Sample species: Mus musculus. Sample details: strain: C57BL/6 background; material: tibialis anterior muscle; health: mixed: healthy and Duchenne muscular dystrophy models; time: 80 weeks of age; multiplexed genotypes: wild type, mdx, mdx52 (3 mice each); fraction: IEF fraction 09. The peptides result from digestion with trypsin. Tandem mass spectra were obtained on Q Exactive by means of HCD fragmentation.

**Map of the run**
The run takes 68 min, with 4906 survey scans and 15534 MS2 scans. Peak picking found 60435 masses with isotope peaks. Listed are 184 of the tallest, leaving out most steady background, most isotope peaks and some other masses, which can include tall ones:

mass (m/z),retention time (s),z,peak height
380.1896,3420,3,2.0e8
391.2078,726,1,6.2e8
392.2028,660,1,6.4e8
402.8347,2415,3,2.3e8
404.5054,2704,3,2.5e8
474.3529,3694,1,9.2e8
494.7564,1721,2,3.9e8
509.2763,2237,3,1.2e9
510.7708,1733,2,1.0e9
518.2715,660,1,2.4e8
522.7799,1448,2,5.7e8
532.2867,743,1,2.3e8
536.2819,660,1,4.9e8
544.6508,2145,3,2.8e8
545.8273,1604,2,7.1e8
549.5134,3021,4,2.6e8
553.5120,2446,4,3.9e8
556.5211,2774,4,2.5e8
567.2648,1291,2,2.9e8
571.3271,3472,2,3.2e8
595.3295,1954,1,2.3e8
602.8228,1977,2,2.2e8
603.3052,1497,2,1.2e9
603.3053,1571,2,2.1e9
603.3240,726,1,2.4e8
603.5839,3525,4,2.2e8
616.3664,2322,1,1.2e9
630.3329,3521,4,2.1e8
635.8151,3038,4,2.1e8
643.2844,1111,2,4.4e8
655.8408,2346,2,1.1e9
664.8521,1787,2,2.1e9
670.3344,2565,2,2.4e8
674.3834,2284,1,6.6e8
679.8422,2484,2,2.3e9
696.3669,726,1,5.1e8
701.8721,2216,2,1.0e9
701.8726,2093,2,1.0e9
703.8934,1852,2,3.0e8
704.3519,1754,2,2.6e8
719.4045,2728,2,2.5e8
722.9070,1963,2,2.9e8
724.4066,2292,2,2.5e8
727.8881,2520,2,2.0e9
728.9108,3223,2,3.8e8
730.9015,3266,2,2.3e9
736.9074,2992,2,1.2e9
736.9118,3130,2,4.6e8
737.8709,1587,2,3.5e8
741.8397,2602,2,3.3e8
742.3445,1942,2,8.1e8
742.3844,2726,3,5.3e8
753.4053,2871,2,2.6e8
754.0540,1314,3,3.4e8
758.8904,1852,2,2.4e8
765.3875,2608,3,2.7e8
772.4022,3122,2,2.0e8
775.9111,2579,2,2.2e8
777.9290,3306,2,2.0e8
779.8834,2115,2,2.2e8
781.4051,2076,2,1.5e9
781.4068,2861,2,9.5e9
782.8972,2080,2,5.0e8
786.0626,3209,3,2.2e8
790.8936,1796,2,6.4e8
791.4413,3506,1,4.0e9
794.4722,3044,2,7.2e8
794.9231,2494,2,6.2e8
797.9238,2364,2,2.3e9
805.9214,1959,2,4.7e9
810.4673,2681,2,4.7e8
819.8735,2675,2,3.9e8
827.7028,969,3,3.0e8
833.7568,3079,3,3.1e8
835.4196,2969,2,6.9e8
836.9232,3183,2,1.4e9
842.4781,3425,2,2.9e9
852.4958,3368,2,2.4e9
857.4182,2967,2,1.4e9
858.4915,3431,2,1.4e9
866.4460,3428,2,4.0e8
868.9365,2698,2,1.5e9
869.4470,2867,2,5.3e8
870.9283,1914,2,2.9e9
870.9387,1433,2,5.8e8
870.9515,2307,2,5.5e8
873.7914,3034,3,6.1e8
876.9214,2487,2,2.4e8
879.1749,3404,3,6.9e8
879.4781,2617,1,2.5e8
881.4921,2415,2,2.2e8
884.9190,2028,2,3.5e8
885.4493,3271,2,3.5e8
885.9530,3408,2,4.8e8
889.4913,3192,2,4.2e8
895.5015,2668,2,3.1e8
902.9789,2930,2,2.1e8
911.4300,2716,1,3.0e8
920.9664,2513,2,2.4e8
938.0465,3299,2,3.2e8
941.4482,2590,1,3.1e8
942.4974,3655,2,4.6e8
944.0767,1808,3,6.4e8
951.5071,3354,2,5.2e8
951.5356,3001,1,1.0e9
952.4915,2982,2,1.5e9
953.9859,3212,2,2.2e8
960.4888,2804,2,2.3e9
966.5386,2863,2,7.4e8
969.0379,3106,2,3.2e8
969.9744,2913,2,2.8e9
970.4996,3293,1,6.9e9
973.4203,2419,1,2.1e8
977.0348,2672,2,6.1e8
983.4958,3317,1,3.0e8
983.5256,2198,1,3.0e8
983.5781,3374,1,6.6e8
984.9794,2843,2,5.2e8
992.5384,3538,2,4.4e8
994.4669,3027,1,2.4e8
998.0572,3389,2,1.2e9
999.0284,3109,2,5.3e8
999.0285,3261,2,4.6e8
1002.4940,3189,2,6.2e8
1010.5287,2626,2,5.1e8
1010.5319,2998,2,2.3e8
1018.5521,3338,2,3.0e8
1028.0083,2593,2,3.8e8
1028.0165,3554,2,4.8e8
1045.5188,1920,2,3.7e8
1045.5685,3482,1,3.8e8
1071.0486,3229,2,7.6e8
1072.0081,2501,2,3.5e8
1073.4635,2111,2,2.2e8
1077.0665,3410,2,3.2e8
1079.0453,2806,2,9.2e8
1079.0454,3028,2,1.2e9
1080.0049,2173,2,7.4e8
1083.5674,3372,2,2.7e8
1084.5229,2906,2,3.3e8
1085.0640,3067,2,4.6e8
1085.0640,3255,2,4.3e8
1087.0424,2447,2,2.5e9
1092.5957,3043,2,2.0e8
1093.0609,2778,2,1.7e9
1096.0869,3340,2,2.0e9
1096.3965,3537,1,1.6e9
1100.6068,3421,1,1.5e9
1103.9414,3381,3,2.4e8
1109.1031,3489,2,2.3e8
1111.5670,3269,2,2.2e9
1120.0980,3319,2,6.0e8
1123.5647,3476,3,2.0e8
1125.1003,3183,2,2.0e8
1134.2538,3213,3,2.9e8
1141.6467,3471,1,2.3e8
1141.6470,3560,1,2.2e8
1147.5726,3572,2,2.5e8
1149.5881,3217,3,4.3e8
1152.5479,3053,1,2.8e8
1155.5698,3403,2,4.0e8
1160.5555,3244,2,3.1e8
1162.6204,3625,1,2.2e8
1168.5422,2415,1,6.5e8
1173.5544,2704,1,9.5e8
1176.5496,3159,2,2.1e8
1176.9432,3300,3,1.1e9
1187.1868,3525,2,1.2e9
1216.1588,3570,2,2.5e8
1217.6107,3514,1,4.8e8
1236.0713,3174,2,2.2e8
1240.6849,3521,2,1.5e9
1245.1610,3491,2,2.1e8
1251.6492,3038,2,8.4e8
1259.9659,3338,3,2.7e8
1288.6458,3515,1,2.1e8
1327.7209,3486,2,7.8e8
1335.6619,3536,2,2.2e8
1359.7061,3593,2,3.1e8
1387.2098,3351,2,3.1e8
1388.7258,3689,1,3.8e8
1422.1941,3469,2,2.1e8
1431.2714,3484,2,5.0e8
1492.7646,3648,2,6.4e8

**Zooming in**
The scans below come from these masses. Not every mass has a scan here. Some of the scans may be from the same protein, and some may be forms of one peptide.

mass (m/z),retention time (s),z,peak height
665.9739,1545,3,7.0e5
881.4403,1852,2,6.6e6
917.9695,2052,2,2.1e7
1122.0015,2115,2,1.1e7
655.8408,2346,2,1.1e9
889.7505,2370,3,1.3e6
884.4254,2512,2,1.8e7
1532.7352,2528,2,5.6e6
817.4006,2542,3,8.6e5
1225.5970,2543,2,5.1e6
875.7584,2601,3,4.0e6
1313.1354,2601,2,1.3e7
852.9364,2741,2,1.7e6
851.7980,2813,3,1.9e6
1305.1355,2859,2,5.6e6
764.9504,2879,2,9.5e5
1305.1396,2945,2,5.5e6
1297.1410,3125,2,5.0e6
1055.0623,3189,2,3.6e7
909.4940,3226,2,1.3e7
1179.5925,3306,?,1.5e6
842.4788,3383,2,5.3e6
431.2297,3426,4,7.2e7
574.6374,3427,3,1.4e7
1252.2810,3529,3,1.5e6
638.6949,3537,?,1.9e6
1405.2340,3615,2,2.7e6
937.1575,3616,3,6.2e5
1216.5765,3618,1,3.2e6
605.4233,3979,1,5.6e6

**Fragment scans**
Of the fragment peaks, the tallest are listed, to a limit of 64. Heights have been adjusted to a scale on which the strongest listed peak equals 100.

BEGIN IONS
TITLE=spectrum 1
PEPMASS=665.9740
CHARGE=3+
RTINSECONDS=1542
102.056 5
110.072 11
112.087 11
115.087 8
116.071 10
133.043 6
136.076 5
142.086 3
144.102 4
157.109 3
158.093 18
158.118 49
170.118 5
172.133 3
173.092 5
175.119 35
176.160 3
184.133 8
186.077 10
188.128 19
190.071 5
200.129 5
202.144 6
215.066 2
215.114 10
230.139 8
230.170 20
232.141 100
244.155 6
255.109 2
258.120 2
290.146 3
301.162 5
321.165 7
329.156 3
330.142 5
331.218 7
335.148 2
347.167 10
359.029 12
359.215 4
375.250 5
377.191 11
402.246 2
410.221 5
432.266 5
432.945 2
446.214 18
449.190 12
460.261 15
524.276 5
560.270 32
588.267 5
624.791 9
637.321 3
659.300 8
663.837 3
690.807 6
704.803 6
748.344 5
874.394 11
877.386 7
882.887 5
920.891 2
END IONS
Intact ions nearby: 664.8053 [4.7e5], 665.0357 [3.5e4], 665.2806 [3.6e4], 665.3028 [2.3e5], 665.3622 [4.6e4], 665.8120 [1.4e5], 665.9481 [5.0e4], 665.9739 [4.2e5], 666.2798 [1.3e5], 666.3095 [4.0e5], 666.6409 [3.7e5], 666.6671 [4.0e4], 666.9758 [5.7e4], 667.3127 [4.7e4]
Ranking:
1) (+229.16)-TEC(+57.02)RDIDEC(+57.02)LQN(+0.98)GR, probability 99%
Ions assigned:
102.056	immonium E
112.087	immonium R-17
133.043	immonium C(cam)
157.109	y1-18
158.093	y1-17
175.119	y1
215.114	y2-17
230.170	intact tag
232.141	y2
329.156	y3-18
330.142	y3-17
331.218	b1
347.167	y3
432.266	a2
446.214	b5^2+
460.261	b2
560.270	b7^2+
624.791	b8^2+
704.803	b9^2+
748.344	y6
874.394	b5-17
877.386	y7
882.887	b12^2+

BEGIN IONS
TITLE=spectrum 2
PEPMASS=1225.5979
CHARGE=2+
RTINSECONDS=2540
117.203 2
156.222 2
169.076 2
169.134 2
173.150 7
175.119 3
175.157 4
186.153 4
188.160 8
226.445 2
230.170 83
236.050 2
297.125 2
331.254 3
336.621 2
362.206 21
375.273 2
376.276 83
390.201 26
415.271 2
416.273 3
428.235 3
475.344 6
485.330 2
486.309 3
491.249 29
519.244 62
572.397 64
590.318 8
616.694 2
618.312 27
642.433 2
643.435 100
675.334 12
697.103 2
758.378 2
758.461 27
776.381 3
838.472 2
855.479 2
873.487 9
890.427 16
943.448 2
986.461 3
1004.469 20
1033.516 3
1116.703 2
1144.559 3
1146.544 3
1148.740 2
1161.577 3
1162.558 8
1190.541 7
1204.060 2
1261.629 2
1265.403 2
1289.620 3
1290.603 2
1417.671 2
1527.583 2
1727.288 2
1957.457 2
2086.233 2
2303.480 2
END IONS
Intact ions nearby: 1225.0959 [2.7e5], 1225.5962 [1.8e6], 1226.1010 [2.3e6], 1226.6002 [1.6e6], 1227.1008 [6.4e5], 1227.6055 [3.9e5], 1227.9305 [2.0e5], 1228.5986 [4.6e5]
Ranking:
1) (+229.16)-C(+57.02)EVGTNNWVQC(+57.02)N(+0.98)DAPVK(+229.16), probability 99%
Ions assigned:
230.170	intact tag
362.206	a1
376.276	y1
390.201	b1
475.344	y2
491.249	a2
519.244	b2
572.397	y3
590.318	a3
618.312	b3
643.435	y4
675.334	b4
758.378	b5-18
758.461	y5
776.381	b5
855.479	y6-18
873.487	y6
890.427	b6
986.461	b7-18
1004.469	b7
1033.516	y7
1144.559	y8-17
1161.577	y8
1162.558	a8
1190.541	b8
1289.620	b9
1417.671	b10

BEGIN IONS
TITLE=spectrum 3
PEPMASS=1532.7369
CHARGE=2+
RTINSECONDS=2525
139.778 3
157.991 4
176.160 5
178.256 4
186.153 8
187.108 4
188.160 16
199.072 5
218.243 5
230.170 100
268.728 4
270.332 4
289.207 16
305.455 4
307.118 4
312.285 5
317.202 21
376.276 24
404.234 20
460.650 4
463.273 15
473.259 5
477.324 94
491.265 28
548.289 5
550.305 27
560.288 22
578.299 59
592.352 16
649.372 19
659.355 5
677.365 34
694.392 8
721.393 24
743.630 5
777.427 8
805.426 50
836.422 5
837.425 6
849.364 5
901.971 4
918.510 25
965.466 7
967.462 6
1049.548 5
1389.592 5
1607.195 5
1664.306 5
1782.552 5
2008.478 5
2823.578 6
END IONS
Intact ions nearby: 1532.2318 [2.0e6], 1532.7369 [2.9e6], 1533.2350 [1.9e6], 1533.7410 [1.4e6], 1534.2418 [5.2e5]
Ranking:
1) (+229.16)-SSSSVQLMESSESTNTTIEDEDTK(+229.16) as its M+1 isotope, probability 99%
Ions assigned:
187.108	internal SV
230.170	intact tag
289.207	a1
317.202	b1
376.276	y1
404.234	b2
463.273	a3
473.259	b3-18
477.324	y2
491.265	b3
550.305	a4
560.288	b4-18
578.299	b4
592.352	y3
649.372	a5
659.355	b5-18
677.365	b5
721.393	y4
777.427	a6
805.426	b6
836.422	y5
837.425	y5 iso1
918.510	b7
965.466	y6
1049.548	b8

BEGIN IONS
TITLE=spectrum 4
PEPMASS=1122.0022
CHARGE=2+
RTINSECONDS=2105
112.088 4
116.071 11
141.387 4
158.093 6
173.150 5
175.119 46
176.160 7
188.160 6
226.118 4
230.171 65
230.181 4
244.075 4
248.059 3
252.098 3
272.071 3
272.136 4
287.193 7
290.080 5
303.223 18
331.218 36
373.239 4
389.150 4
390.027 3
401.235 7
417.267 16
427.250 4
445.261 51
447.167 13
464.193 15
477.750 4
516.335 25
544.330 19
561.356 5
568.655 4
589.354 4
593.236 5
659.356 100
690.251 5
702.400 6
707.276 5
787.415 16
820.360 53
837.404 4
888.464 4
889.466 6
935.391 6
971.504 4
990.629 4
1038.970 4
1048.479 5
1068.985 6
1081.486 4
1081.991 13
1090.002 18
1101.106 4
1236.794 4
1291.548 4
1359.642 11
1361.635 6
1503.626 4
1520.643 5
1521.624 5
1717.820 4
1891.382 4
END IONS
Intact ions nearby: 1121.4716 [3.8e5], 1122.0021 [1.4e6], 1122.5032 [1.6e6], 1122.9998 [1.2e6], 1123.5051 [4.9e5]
Ranking:
1) (+229.16)-TNVDQTM(+15.99)C(+57.02)LDINEC(+57.02)ER, probability 99%
Ions assigned:
112.088	immonium R-17
158.093	y1-17
175.119	y1
230.171	intact tag
272.071	internal EC(+57.02)-18
290.080	internal EC(+57.02)
303.223	a1
331.218	b1
389.150	internal C(+57.02)LD
417.267	a2
427.250	b2-18
445.261	b2
447.167	y3-17
464.193	y3
516.335	a3
544.330	b3
593.236	y4
659.356	b4
690.251	y5-17
707.276	y5
787.415	b5
820.360	y6
888.464	b6
935.391	y7
971.504	b7-64
1048.479	y8
1090.002	precursor-64^2+
1291.548	y10-64
1359.642	b10-64
1520.643	y12-64

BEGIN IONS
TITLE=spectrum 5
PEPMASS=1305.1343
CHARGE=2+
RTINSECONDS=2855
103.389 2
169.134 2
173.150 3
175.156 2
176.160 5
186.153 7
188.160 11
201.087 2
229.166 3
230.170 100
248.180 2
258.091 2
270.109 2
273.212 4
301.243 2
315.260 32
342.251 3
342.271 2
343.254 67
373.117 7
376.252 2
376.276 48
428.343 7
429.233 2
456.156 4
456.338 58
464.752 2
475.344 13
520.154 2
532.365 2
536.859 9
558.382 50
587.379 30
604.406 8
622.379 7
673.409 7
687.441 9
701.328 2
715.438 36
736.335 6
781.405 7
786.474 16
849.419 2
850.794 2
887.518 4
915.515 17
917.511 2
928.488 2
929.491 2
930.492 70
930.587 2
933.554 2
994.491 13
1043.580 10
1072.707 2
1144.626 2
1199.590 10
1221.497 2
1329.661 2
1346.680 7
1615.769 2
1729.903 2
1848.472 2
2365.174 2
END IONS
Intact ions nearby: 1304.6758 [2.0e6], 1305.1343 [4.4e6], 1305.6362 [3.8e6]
Ranking:
1) (+229.16)-LLMQAEQTSDGPDPC(+57.02)DM(+15.99)VK(+229.16), probability 99%
Ions assigned:
201.087	internal AE
230.170	intact tag
258.091	internal PC(+57.02)
270.109	internal DGP
315.260	a1
343.254	b1
373.117	internal DPC(+57.02)
376.276	y1
428.343	a2
456.338	b2
475.344	y2
520.154	internal PC(+57.02)DM(+15.99)
558.382	y3-64
587.379	b3
622.379	y3
673.409	y4-64
687.441	a4
715.438	b4
786.474	b5
887.518	a6
915.515	b6
930.492	y6-64
994.491	y6
1043.580	b7
1144.626	b8
1199.590	y9-64
1329.661	b10-17
1346.680	b10

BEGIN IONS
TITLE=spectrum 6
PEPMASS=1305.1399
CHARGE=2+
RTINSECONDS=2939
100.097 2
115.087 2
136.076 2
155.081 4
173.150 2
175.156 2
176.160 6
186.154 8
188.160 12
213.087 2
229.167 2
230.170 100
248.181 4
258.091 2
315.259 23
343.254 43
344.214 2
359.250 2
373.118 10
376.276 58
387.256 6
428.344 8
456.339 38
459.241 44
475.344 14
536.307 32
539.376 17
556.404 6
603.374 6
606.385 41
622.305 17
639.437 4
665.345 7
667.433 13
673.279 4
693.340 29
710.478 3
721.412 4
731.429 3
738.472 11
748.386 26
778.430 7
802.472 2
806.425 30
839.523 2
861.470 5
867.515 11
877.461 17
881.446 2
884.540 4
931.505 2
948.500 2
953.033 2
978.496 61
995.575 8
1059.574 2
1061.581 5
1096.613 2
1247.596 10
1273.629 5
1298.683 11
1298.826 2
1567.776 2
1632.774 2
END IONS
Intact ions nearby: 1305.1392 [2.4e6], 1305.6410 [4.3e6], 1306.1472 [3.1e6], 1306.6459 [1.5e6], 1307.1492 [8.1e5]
The same precursor as scan 5. A modification may sit on another residue here, which would move the fragments between the two sites. The peaks in common include scan 5's b1, b2, y1 and y2.
Ranking:
1) (+229.16)-LLM(+15.99)QAEQTSDGPDPC(+57.02)DMVK(+229.16), probability 99%
Ions assigned:
230.170	intact tag
315.259	a1
343.254	b1
359.250	y1-17
373.118	internal DPC(+57.02)
376.276	y1
428.344	a2
456.339	b2
475.344	y2
539.376	b3-64
603.374	b3
606.385	y3
667.433	b4-64
721.412	y4
731.429	b4
738.472	b5-64
802.472	b5
867.515	b6-64
881.446	y5
931.505	b6
978.496	y6
995.575	b7-64
1059.574	b7
1247.596	y9
1298.683	b10-64
1567.776	b13-64

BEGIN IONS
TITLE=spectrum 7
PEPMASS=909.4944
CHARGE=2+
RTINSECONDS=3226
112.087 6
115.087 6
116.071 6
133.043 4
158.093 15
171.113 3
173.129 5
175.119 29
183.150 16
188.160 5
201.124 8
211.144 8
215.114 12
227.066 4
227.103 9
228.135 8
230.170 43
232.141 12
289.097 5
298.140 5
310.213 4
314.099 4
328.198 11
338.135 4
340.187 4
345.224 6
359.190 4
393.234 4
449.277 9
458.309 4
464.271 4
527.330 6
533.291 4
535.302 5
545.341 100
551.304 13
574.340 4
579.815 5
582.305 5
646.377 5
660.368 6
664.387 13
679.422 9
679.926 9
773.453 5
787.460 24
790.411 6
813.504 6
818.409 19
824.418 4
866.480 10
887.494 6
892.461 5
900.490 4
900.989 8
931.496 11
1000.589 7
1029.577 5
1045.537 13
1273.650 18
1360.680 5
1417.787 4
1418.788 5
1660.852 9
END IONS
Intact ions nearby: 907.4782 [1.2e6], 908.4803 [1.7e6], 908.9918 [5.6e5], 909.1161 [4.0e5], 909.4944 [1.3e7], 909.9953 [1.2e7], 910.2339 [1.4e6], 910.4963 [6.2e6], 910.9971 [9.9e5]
Ranking:
1) (+42.01)-SDSEK(+229.16)LNLDSIIGR, probability 99%
Ions assigned:
112.087	immonium R-17
158.093	y1-17
171.113	internal IG
173.129	internal SI-28
175.119	y1
201.124	internal SI
215.114	y2-17
227.066	b2-18
228.135	internal LN
230.170	intact tag
232.141	y2
314.099	b3-18
328.198	y3-17
345.224	y3
458.309	y4
527.330	y5-18
545.341	y5
574.340	internal SEK(+229.16)
579.815	b8^2+
660.368	y6
679.422	y10^2+
679.926	y10^2+ iso1
773.453	y7
787.460	y12^2+
790.411	a5
818.409	b5
887.494	y8
900.490	precursor-18^2+
900.989	precursor-17^2+
931.496	b6
1000.589	y9
1045.537	b7
1273.650	b9
1360.680	b10

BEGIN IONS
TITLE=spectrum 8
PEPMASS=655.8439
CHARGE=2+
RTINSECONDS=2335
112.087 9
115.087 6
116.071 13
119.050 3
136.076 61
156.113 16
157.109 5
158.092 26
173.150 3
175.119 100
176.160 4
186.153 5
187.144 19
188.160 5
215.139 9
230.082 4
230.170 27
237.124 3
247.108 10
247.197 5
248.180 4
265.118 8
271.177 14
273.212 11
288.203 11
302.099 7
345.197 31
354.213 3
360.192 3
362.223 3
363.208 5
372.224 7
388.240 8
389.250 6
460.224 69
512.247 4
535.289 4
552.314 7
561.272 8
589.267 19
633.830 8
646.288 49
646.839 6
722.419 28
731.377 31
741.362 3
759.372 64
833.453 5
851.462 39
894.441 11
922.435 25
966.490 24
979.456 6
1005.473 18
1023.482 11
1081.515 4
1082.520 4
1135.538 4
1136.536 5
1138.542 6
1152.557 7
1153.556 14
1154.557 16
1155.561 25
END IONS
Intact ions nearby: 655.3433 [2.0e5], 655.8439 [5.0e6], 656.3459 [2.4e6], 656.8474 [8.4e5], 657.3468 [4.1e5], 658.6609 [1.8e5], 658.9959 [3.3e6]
Ranking:
1) (+229.16)-DDEGLYTLR, probability 99%
Ions assigned:
112.087	immonium R-17
136.076	immonium Y
157.109	y1-18
158.092	y1-17
175.119	y1
187.144	internal TL-28
215.139	internal TL
230.170	intact tag
237.124	internal YT-28
247.108	internal YT-18
265.118	internal YT
271.177	y2-17
288.203	y2
302.099	internal DEG
345.197	b1
372.224	y3-17
389.250	y3
460.224	b2
535.289	y4-17
552.314	y4
561.272	a3
589.267	b3
646.288	b4
646.839	precursor-18^2+
722.419	y6
731.377	a5
741.362	b5-18
759.372	b5
833.453	y7-18
851.462	y7
894.441	a6
922.435	b6
966.490	y8
1005.473	b7-18
1023.482	b7

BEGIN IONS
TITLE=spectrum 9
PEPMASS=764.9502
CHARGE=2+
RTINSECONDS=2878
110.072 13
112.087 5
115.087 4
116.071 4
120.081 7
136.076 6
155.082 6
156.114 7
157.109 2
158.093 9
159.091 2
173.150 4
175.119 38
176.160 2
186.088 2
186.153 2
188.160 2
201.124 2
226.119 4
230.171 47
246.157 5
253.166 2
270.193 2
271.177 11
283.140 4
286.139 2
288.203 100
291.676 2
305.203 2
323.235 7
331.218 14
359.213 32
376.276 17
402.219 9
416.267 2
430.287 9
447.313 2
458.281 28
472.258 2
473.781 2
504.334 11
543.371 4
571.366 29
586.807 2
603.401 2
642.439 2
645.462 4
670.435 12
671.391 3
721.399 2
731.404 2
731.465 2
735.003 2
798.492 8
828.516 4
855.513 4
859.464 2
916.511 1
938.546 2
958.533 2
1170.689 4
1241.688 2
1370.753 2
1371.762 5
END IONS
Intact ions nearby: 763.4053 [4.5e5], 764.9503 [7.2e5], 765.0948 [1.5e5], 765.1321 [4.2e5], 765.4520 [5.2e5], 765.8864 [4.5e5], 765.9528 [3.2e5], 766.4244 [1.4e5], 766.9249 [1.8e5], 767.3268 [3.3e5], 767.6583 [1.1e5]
Ranking:
1) (+229.16)-EVLVQGTIGDLR, probability 99%
Ions assigned:
112.087	immonium R-17
157.109	y1-18
158.093	y1-17
175.119	y1
186.088	internal QG
230.171	intact tag
270.193	y2-18
271.177	y2-17
286.139	internal IGD
288.203	y2
331.218	a1
359.213	b1
430.287	a2
458.281	b2
543.371	a3
571.366	b3
642.439	a4
670.435	b4
731.404	y7
798.492	b5
855.513	b6
859.464	y8
938.546	b7-18
958.533	y9
1170.689	y11
1241.688	b10

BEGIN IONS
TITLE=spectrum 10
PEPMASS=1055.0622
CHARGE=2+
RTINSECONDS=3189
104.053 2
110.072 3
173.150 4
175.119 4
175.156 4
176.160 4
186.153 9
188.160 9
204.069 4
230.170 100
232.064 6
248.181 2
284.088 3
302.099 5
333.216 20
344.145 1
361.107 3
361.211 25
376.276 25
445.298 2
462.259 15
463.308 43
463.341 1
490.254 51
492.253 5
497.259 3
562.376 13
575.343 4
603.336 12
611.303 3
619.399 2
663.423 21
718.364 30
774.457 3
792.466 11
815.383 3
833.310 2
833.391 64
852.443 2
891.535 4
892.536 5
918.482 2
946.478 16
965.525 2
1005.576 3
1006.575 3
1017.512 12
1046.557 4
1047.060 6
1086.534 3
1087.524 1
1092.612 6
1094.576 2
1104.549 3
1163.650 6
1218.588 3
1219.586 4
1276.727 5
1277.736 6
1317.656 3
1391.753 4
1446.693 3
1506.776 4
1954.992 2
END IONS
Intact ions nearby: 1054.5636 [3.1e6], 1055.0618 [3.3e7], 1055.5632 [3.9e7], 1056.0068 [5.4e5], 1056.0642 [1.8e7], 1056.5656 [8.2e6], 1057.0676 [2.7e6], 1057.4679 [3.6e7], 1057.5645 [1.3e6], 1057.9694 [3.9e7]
Ranking:
1) (+229.16)-MEIDDLASNVETVSK(+229.16), probability 99%
Ions assigned:
104.053	immonium M
230.170	intact tag
333.216	a1
344.145	internal IDD
361.211	b1
376.276	y1
445.298	y2-18
462.259	a2
463.308	y2
490.254	b2
562.376	y3
575.343	a3
603.336	b3
663.423	y4
718.364	b4
774.457	y5-18
792.466	y5
815.383	b5-18
833.391	b5
891.535	y6
892.536	y6 iso1
918.482	a6
946.478	b6
1005.576	y7
1006.575	y7 iso1
1017.512	b7
1046.557	precursor-17^2+
1047.060	precursor-17^2+ iso1
1086.534	b8-18
1092.612	y8
1104.549	b8
1163.650	y9
1218.588	b9
1219.586	b9 iso1
1276.727	y10
1277.736	y10 iso1
1317.656	b10
1391.753	y11
1446.693	b11
1506.776	y12

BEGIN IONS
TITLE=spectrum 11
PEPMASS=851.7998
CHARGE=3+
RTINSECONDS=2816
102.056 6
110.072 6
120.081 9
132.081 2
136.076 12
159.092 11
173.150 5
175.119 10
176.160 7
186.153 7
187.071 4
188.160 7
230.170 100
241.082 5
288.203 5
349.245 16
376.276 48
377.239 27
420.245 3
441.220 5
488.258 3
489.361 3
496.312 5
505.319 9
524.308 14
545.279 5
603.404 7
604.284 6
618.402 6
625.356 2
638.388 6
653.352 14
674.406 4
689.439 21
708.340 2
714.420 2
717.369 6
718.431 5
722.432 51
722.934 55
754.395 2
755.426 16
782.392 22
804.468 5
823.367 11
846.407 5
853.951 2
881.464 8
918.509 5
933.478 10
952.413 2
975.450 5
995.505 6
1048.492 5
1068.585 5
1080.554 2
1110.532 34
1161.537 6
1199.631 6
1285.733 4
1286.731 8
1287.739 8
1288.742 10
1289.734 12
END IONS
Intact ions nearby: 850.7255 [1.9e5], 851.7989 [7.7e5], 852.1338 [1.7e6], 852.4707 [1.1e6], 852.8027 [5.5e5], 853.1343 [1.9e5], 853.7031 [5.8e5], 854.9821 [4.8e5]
Ranking:
1) (+229.16)-FFEEVNDPAK(+229.16)NDALEK(+229.16), probability 99%
Ions assigned:
102.056	immonium E
120.081	immonium F
187.071	internal DA
230.170	intact tag
349.245	a1
376.276	y1
377.239	b1
496.312	a2
505.319	y2
524.308	b2
618.402	y3
625.356	a3
638.388	y7^2+
653.352	b3
689.439	y4
722.432	y9^2+
722.934	y9^2+ iso1
754.395	a4
755.426	internal PAK(+229.16)ND
782.392	b4
804.468	y5
881.464	b5
918.509	y6
995.505	b6
1080.554	b15-18^2+
1110.532	b7

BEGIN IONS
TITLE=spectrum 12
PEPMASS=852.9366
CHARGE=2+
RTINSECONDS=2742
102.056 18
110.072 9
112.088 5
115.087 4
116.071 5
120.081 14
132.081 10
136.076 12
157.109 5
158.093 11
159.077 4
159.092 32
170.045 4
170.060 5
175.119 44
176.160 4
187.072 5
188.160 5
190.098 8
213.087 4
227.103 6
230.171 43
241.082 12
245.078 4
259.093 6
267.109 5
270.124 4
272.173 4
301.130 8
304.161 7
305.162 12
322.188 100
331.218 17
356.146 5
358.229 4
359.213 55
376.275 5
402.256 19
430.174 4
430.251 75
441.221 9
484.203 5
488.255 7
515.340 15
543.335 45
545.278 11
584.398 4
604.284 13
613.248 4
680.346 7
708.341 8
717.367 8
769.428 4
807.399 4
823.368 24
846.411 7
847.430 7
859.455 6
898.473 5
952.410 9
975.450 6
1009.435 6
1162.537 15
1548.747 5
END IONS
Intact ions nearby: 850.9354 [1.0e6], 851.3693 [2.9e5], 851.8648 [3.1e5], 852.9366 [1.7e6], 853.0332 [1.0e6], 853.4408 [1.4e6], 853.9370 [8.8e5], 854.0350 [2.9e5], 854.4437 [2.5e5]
Ranking:
1) (+229.16)-EAIPEEQELDFR, probability 99%
Ions assigned:
102.056	immonium E
112.088	immonium R-17
120.081	immonium F
157.109	y1-18
158.093	y1-17
175.119	y1
227.103	internal PE
230.171	intact tag
241.082	internal EE-18
259.093	internal EE
305.162	y2-17
322.188	y2
331.218	a1
356.146	internal PEE
359.213	b1
402.256	a2
430.251	b2
484.203	internal PEEQ
515.340	a3
543.335	b3
613.248	internal PEEQE
769.428	b5
807.399	y6
898.473	b6
1162.537	y9
Probably co-isolated: (+229.16)-EEGYDEGEEEWEEIYHER (3+), giving y2 304.161, y3 441.221, b2 488.255, b3 545.278, y4 604.284, b4 708.341, y5 717.367, b5 823.368, y6 846.411, b6 952.410, y7 975.450, b7 1009.435

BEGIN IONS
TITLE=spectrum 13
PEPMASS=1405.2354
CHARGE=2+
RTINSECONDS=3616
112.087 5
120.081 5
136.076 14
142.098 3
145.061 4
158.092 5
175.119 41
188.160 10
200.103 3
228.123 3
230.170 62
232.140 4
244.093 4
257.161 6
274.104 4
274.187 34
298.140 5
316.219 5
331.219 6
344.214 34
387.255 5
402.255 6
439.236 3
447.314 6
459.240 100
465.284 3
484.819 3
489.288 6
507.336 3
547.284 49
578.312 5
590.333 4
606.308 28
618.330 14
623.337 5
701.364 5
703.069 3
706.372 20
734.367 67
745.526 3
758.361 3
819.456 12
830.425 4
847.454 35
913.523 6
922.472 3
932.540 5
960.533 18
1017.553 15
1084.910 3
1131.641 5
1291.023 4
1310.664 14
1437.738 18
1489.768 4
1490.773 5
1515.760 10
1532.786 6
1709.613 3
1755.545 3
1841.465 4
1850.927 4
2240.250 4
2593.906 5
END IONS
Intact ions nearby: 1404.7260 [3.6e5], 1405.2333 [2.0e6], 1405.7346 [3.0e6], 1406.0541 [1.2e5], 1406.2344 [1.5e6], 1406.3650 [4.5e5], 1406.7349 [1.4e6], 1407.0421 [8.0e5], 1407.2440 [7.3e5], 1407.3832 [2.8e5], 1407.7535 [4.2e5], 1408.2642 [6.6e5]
Ranking:
1) (+229.16)-NDFQLIGIQDGYLSLLQDSGEVR, probability 90%
Ions assigned:
112.087	immonium R-17
120.081	immonium F
136.076	immonium Y
145.061	internal SG
158.092	y1-17
175.119	y1
230.170	intact tag
244.093	internal QD
257.161	y2-17
274.104	internal SGE
274.187	y2
316.219	a1
344.214	b1
459.240	b2
547.284	y5
578.312	a3
606.308	b3
706.372	a4
734.367	b4
819.456	a5
830.425	b5-17
847.454	b5
932.540	a6
960.533	b6
1017.553	b7

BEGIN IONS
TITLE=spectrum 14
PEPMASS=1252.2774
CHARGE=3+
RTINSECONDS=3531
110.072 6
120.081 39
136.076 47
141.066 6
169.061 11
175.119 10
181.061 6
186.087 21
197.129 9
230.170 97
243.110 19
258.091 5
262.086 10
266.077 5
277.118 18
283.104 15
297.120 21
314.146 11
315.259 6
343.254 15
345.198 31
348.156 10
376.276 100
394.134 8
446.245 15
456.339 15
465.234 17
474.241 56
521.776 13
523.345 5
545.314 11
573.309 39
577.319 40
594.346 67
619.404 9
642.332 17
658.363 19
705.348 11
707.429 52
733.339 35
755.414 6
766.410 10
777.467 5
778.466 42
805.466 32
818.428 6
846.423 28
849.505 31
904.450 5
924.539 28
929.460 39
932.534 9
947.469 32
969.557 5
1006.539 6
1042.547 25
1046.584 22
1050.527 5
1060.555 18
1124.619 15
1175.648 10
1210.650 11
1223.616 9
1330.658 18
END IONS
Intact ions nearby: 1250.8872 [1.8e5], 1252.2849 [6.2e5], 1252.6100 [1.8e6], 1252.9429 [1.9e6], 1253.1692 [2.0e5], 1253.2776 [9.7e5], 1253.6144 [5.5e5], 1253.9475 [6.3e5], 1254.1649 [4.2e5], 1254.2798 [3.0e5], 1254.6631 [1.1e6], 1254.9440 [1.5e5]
Ranking:
1) (+229.16)-DEVC(+57.02)LTLYGDGAANQGQIFEAYNM(+15.99)AALW(+31.99)K(+229.16), probability 40%
Ions assigned:
120.081	immonium F
136.076	immonium Y
186.087	internal AN
230.170	intact tag
243.110	internal NQ
262.086	internal NM(+15.99)
277.118	internal FE
314.146	internal ANQ
345.198	b1
348.156	internal FEA
376.276	y1
446.245	a2
474.241	b2
545.314	a3
573.309	b3
577.319	y2-17
594.346	y2
705.348	a4
707.429	y3
733.339	b4
778.466	y4
818.428	a5
846.423	b5
849.505	y5
929.460	b6-18
947.469	b6
1042.547	b7-18
1046.584	y7-64
1060.555	b7
1223.616	b8

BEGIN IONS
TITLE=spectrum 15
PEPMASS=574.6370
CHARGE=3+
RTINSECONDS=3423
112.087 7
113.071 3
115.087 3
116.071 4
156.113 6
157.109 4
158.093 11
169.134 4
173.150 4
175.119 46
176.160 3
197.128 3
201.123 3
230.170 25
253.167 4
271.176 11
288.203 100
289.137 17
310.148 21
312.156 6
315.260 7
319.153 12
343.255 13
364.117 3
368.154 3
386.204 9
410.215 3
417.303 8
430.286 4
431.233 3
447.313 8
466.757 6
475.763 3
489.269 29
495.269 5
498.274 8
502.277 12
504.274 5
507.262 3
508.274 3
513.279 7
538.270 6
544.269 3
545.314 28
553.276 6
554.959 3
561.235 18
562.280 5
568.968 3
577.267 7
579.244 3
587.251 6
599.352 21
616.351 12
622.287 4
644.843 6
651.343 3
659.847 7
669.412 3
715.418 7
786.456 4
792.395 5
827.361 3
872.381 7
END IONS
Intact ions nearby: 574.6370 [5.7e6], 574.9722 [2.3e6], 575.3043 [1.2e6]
Ranking:
1) (+229.16)-ISDAVAALDPVDLR with a calcium ion in place of two protons (+37.947 Da) (unlocalised), probability 90%
Ions assigned:
112.087	immonium R-17
157.109	y1-18
158.093	y1-17
169.134	internal PV-28
175.119	y1
197.128	internal PV
230.170	intact tag
271.176	y2-17
288.203	y2
312.156	internal PVD
315.260	a1
343.255	b1
364.117	internal LD(+37.95)P
368.154	y6-17^2+
386.204	y3-17
430.286	b2
545.314	b3
599.352	y5
616.351	b4
715.418	b5
786.456	b6

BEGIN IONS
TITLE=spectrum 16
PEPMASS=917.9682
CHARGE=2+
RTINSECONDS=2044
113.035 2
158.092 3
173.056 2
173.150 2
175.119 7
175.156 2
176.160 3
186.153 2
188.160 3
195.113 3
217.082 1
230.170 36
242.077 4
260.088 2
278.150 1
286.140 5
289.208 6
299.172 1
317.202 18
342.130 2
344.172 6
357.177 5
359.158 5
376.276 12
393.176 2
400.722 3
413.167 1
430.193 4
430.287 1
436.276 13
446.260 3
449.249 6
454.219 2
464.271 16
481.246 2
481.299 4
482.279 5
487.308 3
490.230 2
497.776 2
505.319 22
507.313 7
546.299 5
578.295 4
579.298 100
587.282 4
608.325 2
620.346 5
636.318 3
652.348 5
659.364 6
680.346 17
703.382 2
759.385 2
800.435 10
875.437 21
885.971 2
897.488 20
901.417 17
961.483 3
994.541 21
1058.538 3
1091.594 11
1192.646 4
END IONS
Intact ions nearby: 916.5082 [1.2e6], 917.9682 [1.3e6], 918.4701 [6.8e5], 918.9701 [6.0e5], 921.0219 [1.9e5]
Ranking:
1) (+229.16)-SFDTPPPPM(+15.99)DEK(+229.16), probability 99%
Ions assigned:
195.113	internal PP
217.082	internal DT
230.170	intact tag
289.208	a1
317.202	b1
376.276	y1
436.276	a2
446.260	b2-18
449.249	y6-64^2+
464.271	b2
481.246	y6^2+
487.308	y2-18
505.319	y2
546.299	y8-64^2+
578.295	y8^2+
579.298	b3
620.346	y3
652.348	a4
680.346	b4
703.382	y4-64
759.385	b5-18
800.435	y5-64
885.971	precursor-64^2+
897.488	y6-64
961.483	y6
994.541	y7-64
1058.538	y7
1091.594	y8-64
1192.646	y9-64

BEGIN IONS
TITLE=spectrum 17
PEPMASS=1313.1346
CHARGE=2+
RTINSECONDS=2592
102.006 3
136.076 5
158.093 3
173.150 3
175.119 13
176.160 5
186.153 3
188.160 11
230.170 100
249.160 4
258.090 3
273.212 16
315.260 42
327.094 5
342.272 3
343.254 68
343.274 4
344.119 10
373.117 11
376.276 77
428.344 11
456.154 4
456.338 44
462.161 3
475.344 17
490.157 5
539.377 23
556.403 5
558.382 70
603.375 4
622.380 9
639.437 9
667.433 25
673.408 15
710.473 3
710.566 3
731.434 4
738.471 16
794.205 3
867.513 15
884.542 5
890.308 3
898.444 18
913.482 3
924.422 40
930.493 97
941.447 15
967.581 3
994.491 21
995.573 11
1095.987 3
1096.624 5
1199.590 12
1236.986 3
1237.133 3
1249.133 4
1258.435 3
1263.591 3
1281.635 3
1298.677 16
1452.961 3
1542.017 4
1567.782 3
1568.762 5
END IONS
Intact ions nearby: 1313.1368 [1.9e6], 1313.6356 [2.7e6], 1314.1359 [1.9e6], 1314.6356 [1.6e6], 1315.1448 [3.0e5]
Compared with scan 6, the neutral mass is about 15.99 Da heavier. Shared peaks include scan 6's b1, b2, b3, b4, y1 and y2. Shifted by that mass: that scan's y3 to 622.380, y6 to 994.491, y9 to 1263.591.
Ranking:
1) (+229.16)-LLM(+15.99)QAEQTSDGPDPC(+57.02)DM(+15.99)VK(+229.16), probability 99%
Ions assigned:
230.170	intact tag
315.260	a1
343.254	b1
373.117	internal DPC(+57.02)
376.276	y1
428.344	a2
456.338	b2
475.344	y2
539.377	b3-64
558.382	y3-64
603.375	b3
622.380	y3
667.433	b4-64
673.408	y4-64
731.434	b4
738.471	b5-64
867.513	b6-64
930.493	y6-64
994.491	y6
995.573	b7-64
1096.624	b8-64
1199.590	y9-64
1263.591	y9
1298.677	b10-64
1567.782	b13-64

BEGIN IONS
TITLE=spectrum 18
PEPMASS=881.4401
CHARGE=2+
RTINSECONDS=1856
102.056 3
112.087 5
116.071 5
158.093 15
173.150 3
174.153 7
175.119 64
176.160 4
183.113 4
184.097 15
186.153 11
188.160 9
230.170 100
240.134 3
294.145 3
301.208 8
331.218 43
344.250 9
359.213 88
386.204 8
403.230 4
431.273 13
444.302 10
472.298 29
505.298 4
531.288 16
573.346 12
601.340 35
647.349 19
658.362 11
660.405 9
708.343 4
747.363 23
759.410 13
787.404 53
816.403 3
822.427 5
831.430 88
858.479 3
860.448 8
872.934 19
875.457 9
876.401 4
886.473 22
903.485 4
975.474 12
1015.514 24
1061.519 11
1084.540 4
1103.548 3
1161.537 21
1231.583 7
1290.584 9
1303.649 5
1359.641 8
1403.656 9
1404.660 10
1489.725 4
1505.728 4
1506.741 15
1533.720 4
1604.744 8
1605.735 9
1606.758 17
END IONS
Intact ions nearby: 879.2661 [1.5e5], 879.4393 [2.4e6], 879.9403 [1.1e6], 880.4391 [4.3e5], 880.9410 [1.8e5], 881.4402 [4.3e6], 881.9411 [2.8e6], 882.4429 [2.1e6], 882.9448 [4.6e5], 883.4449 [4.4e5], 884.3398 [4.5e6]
Ranking:
1) (+229.16)-ELEGEVESEQK(+100.02)R, probability 90%
Ions assigned:
102.056	immonium E
112.087	immonium R-17
158.093	y1-17
175.119	y1
230.170	intact tag
331.218	a1
359.213	b1
386.204	y2-17
403.230	y2
444.302	a2
472.298	b2
531.288	y3
573.346	a3
601.340	b3
658.362	b4
747.363	y5
759.410	a5
787.404	b5
858.479	a6
872.934	precursor-17^2+
876.401	y6
886.473	b6
975.474	y7
1015.514	b7
1084.540	b8-18
1161.537	y9
1231.583	b9
1290.584	y10
1359.641	b10
1403.656	y11
1404.660	y11 iso1

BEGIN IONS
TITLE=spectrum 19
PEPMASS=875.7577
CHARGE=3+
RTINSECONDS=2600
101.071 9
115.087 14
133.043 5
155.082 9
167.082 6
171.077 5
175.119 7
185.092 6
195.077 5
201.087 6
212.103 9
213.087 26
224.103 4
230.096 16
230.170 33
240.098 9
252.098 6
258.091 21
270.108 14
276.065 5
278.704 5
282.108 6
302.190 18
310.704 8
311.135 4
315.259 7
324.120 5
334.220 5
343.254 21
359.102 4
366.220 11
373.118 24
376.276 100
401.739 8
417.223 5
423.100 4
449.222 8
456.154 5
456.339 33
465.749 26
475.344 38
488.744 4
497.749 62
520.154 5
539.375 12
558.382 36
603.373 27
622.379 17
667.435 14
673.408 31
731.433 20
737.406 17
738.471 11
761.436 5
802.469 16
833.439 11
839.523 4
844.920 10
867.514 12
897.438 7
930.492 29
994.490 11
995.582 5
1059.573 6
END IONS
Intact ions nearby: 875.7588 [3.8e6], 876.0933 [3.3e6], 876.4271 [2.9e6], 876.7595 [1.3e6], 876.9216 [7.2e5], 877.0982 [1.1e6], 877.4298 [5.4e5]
The same neutral mass as scan 17, at another charge and at about the same time. Shared peaks include scan 17's b1, b2, b3, b4, y1, y2, y3 and y6.
Ranking:
1) (+229.16)-LLM(+15.99)QAEQTSDGPDPC(+57.02)DM(+15.99)VK(+229.16), probability 99%
Ions assigned:
101.071	immonium Q
133.043	immonium C(cam)
155.082	internal GP
185.092	internal PD-28
201.087	internal AE
213.087	internal PD
230.096	internal PC(+57.02)-28
230.170	intact tag
258.091	internal PC(+57.02)
270.108	internal DGP
276.065	internal C(+57.02)D
315.259	a1
343.254	b1
373.118	internal DPC(+57.02)
376.276	y1
417.223	y5-64^2+
423.100	internal C(+57.02)DM(+15.99)
449.222	y5^2+
456.339	b2
465.749	y6-64^2+
475.344	y2
488.744	y6-18^2+
497.749	y6^2+
520.154	internal PC(+57.02)DM(+15.99)
539.375	b3-64
558.382	y3-64
603.373	b3
622.379	y3
667.435	b4-64
673.408	y4-64
731.433	b4
737.406	y4
738.471	b5-64
802.469	b5
833.439	y5-64
867.514	b6-64
897.438	y5
930.492	y6-64
994.490	y6
1059.573	b7

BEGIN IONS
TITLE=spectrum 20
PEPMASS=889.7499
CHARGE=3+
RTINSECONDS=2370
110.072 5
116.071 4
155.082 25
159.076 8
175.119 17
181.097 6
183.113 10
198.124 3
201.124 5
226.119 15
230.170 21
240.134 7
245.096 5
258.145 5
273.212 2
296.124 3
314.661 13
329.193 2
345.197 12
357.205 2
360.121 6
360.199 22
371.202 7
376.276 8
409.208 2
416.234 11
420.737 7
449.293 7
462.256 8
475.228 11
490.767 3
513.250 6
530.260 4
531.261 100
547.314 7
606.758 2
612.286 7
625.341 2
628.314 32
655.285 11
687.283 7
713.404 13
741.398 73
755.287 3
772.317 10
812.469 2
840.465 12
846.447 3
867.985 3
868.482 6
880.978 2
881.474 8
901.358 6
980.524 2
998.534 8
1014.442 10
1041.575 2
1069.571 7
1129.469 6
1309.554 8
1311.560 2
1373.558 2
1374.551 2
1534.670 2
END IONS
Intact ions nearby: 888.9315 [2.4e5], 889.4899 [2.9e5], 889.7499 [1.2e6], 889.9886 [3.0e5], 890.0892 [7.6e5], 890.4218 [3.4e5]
Ranking:
1) (+229.16)-DADPLVTGAPGAPM(+15.99)DLQ(+0.98)C(+57.02)HDANR, probability 90%
2) (+229.16)-DADPLVTGAPGAP(+15.99)MDLQ(+0.98)C(+57.02)HDANR, probability 5%
Too few site-determining ions to place the modification firmly.
Ions assigned (best match):
110.072	immonium H
155.082	internal PG
159.076	internal TG
175.119	y1
183.113	internal VT-18
201.124	internal VT
226.119	internal GAP
230.170	intact tag
240.134	internal VTG-18
245.096	internal PM(+15.99)
258.145	internal VTG
345.197	b1
360.121	internal PM(+15.99)D
360.199	y3
416.234	b2
475.228	y4
513.250	b3-18
531.261	b3
612.286	y5
628.314	b4
655.285	y11-64^2+
687.283	y11^2+
713.404	a5
741.398	b5
755.287	y6-17
772.317	y6
812.469	a6
840.465	b6
901.358	y7
980.524	b8-18
998.534	b8
1014.442	y8
1041.575	a9
1069.571	b9
1129.469	y9
1309.554	y11-64
1373.558	y11
1374.551	y11 iso1
1534.670	y14-64

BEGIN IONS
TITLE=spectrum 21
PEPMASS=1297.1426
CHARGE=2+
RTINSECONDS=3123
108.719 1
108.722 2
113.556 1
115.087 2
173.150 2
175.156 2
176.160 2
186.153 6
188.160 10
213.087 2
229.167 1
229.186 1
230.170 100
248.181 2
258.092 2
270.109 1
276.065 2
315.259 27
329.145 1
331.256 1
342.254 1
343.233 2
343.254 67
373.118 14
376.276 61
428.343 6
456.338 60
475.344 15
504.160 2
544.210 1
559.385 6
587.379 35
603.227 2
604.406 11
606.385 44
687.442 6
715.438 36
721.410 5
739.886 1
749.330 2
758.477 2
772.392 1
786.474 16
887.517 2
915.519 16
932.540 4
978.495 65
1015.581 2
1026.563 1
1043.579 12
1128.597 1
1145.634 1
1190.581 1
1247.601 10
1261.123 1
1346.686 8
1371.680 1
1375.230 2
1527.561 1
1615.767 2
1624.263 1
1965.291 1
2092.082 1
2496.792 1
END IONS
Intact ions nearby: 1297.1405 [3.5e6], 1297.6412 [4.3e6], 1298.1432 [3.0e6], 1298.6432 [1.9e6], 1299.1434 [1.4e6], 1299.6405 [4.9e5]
Against scan 5, the neutral mass is about 15.98 Da lighter. The peaks in common include scan 5's b3, b4, b5, b6, b7, b10, y1 and y2. Moved by the same mass: scan 5's y3 to 606.385, y6 to 978.495.
Ranking:
1) (+229.16)-LLMQAEQTSDGPDPC(+57.02)DMVK(+229.16), probability 99%
Ions assigned:
213.087	internal PD
230.170	intact tag
258.092	internal PC(+57.02)
270.109	internal DGP
276.065	internal C(+57.02)D
315.259	a1
329.145	internal QAE
343.254	b1
373.118	internal DPC(+57.02)
376.276	y1
428.343	a2
456.338	b2
475.344	y2
504.160	internal PC(+57.02)DM
559.385	a3
587.379	b3
603.227	internal PC(+57.02)DMV
606.385	y3
687.442	a4
715.438	b4
721.410	y4
758.477	a5
786.474	b5
887.517	a6
915.519	b6
978.495	y6
1015.581	a7
1043.579	b7
1190.581	y8
1247.601	y9
1346.686	b10

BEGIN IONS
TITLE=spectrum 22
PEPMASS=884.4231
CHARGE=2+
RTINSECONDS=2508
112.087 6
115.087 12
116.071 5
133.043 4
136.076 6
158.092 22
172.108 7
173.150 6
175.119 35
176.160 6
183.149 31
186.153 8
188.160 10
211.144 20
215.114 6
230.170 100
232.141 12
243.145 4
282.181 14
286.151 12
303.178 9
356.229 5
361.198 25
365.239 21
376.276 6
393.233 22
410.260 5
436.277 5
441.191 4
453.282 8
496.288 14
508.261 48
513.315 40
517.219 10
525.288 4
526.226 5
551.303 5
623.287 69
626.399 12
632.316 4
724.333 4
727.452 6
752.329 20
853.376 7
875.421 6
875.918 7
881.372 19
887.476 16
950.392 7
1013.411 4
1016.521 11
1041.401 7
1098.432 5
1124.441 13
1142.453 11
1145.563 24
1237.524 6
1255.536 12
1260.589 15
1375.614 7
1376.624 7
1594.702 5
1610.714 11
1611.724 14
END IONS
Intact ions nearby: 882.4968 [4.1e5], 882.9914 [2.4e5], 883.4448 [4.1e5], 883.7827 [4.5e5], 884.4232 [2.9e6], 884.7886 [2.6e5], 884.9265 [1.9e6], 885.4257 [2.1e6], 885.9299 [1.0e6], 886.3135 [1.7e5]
Ranking:
1) (+229.16)-YDDEEC(+57.02)TLPIAGR, probability 99%
Ions assigned:
112.087	immonium R-17
133.043	immonium C(cam)
136.076	immonium Y
158.092	y1-17
175.119	y1
183.149	internal LP-28
211.144	internal LP
215.114	y2-17
230.170	intact tag
232.141	y2
282.181	internal PIA
286.151	y3-17
303.178	y3
365.239	a1
393.233	b1
496.288	y5-17
508.261	b2
513.315	y5
623.287	b3
626.399	y6
724.333	a4
727.452	y7
752.329	b4
853.376	a5
875.421	precursor-18^2+
875.918	precursor-17^2+
881.372	b5
887.476	y8
1013.411	a6
1016.521	y9
1041.401	b6
1124.441	b7-18
1142.453	b7
1145.563	y10
1237.524	b8-18
1255.536	b8
1260.589	y11
1375.614	y12
1376.624	y12 iso1

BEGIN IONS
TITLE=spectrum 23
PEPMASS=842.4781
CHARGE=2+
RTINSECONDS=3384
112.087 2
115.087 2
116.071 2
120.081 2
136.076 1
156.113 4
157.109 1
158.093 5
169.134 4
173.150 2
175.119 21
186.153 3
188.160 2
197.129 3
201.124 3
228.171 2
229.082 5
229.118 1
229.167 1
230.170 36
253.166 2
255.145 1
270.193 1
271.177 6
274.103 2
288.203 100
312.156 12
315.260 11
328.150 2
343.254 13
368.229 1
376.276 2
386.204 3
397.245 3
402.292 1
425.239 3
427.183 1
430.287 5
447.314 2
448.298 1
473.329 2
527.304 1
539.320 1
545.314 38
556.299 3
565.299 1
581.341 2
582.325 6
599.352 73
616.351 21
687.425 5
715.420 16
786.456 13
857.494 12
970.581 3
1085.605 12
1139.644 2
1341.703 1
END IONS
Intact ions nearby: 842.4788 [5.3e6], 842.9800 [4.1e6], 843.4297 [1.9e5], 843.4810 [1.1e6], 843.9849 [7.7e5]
Against scan 15, this peptide measures about 37.95 Da lighter. Shared peaks include that scan's b2, b3, b4, b5, b6, y1, y2 and y5.
Ranking:
1) (+229.16)-ISDAVAALDPVDLR, probability 99%
Ions assigned:
112.087	immonium R-17
157.109	y1-18
158.093	y1-17
169.134	internal PV-28
175.119	y1
197.129	internal PV
201.124	internal LD-28
229.118	internal LD
230.170	intact tag
270.193	y2-18
271.177	y2-17
274.103	internal SDA
288.203	y2
312.156	internal DPV
315.260	a1
343.254	b1
386.204	y3-17
402.292	a2
425.239	internal LDPV
427.183	internal DPVD
430.287	b2
527.304	b3-18
545.314	b3
581.341	y5-18
582.325	y5-17
599.352	y5
616.351	b4
687.425	a5
715.420	b5
786.456	b6
857.494	b7
970.581	b8
1085.605	b9
1139.644	y11
1341.703	y13

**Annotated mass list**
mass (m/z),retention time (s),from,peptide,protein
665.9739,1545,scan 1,(+229.16)-TEC(+57.02)RDIDEC(+57.02)LQN(+0.98)GR,Fbn1
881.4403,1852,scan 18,(+229.16)-ELEGEVESEQK(+100.02)R,Myh2
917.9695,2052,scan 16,(+229.16)-SFDTPPPPM(+15.99)DEK(+229.16),Pgam2
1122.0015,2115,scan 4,(+229.16)-TNVDQTM(+15.99)C(+57.02)LDINEC(+57.02)ER,Fbn1
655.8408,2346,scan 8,(+229.16)-DDEGLYTLR,Myom2
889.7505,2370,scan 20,(+229.16)-DADPLVTGAPGAPM(+15.99)DLQ(+0.98)C(+57.02)HDANR (site uncertain),Myom2
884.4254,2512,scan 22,(+229.16)-YDDEEC(+57.02)TLPIAGR,Fbn1
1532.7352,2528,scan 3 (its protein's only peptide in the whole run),(+229.16)-SSSSVQLMESSESTNTTIEDEDTK(+229.16) as its M+1 isotope,Camk2a (rests on one peptide)
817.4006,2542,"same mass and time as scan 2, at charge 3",(+229.16)-C(+57.02)EVGTNNWVQC(+57.02)N(+0.98)DAPVK(+229.16),Myom2
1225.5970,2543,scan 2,(+229.16)-C(+57.02)EVGTNNWVQC(+57.02)N(+0.98)DAPVK(+229.16),Myom2
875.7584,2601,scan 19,(+229.16)-LLM(+15.99)QAEQTSDGPDPC(+57.02)DM(+15.99)VK(+229.16),Cacna2d1
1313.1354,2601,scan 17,(+229.16)-LLM(+15.99)QAEQTSDGPDPC(+57.02)DM(+15.99)VK(+229.16),Cacna2d1
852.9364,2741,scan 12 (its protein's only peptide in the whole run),(+229.16)-EAIPEEQELDFR,Gigyf1 (rests on one peptide)
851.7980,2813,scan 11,(+229.16)-FFEEVNDPAK(+229.16)NDALEK(+229.16),Acadvl
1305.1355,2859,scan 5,(+229.16)-LLMQAEQTSDGPDPC(+57.02)DM(+15.99)VK(+229.16),Cacna2d1
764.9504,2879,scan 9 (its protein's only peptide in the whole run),(+229.16)-EVLVQGTIGDLR,Dhdh (rests on one peptide)
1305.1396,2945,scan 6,(+229.16)-LLM(+15.99)QAEQTSDGPDPC(+57.02)DMVK(+229.16),Cacna2d1
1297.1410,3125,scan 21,(+229.16)-LLMQAEQTSDGPDPC(+57.02)DMVK(+229.16),Cacna2d1
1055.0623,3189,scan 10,(+229.16)-MEIDDLASNVETVSK(+229.16),Myh2
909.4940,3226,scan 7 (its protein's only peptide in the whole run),(+42.01)-SDSEK(+229.16)LNLDSIIGR,Ppp1ca (rests on one peptide)
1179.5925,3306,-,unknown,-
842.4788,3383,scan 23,(+229.16)-ISDAVAALDPVDLR,Myom2
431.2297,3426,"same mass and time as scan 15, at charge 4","(+229.16)-ISDAVAALDPVDLR, carrying a calcium ion in place of two protons (+37.947 Da) at an undetermined site",Myom2
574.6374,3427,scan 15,"(+229.16)-ISDAVAALDPVDLR plus a calcium ion in place of two protons (+37.947 Da), site not determined",Myom2
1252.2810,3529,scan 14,(+229.16)-DEVC(+57.02)LTLYGDGAANQGQIFEAYNM(+15.99)AALW(+31.99)K(+229.16) (only a guess),"Pdha1, if the peptide is right"
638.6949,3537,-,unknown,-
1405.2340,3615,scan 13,(+229.16)-NDFQLIGIQDGYLSLLQDSGEVR,Eif5a
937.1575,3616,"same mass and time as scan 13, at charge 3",(+229.16)-NDFQLIGIQDGYLSLLQDSGEVR,Eif5a
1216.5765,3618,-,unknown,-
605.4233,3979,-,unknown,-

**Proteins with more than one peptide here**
- Scans 1, 4 and 22: 3 peptides of Fibrillin-1 (Fbn1, Q61554). These scans cover residues 528-541, 964-976 and 1884-1899 of its 2873 residues.
- Scans 2, 8, 15, 20 and 23: 4 peptides of Myomesin 2 (Myom2, Q14BI5). These scans cover residues 348-356, 374-396, 422-438 and 471-484 of its 1463 residues.
- Scans 10 and 18: 2 peptides of Myosin-2 (Myh2, G3UW82). These scans cover residues 1233-1247 and 1828-1839 of its 1942 residues.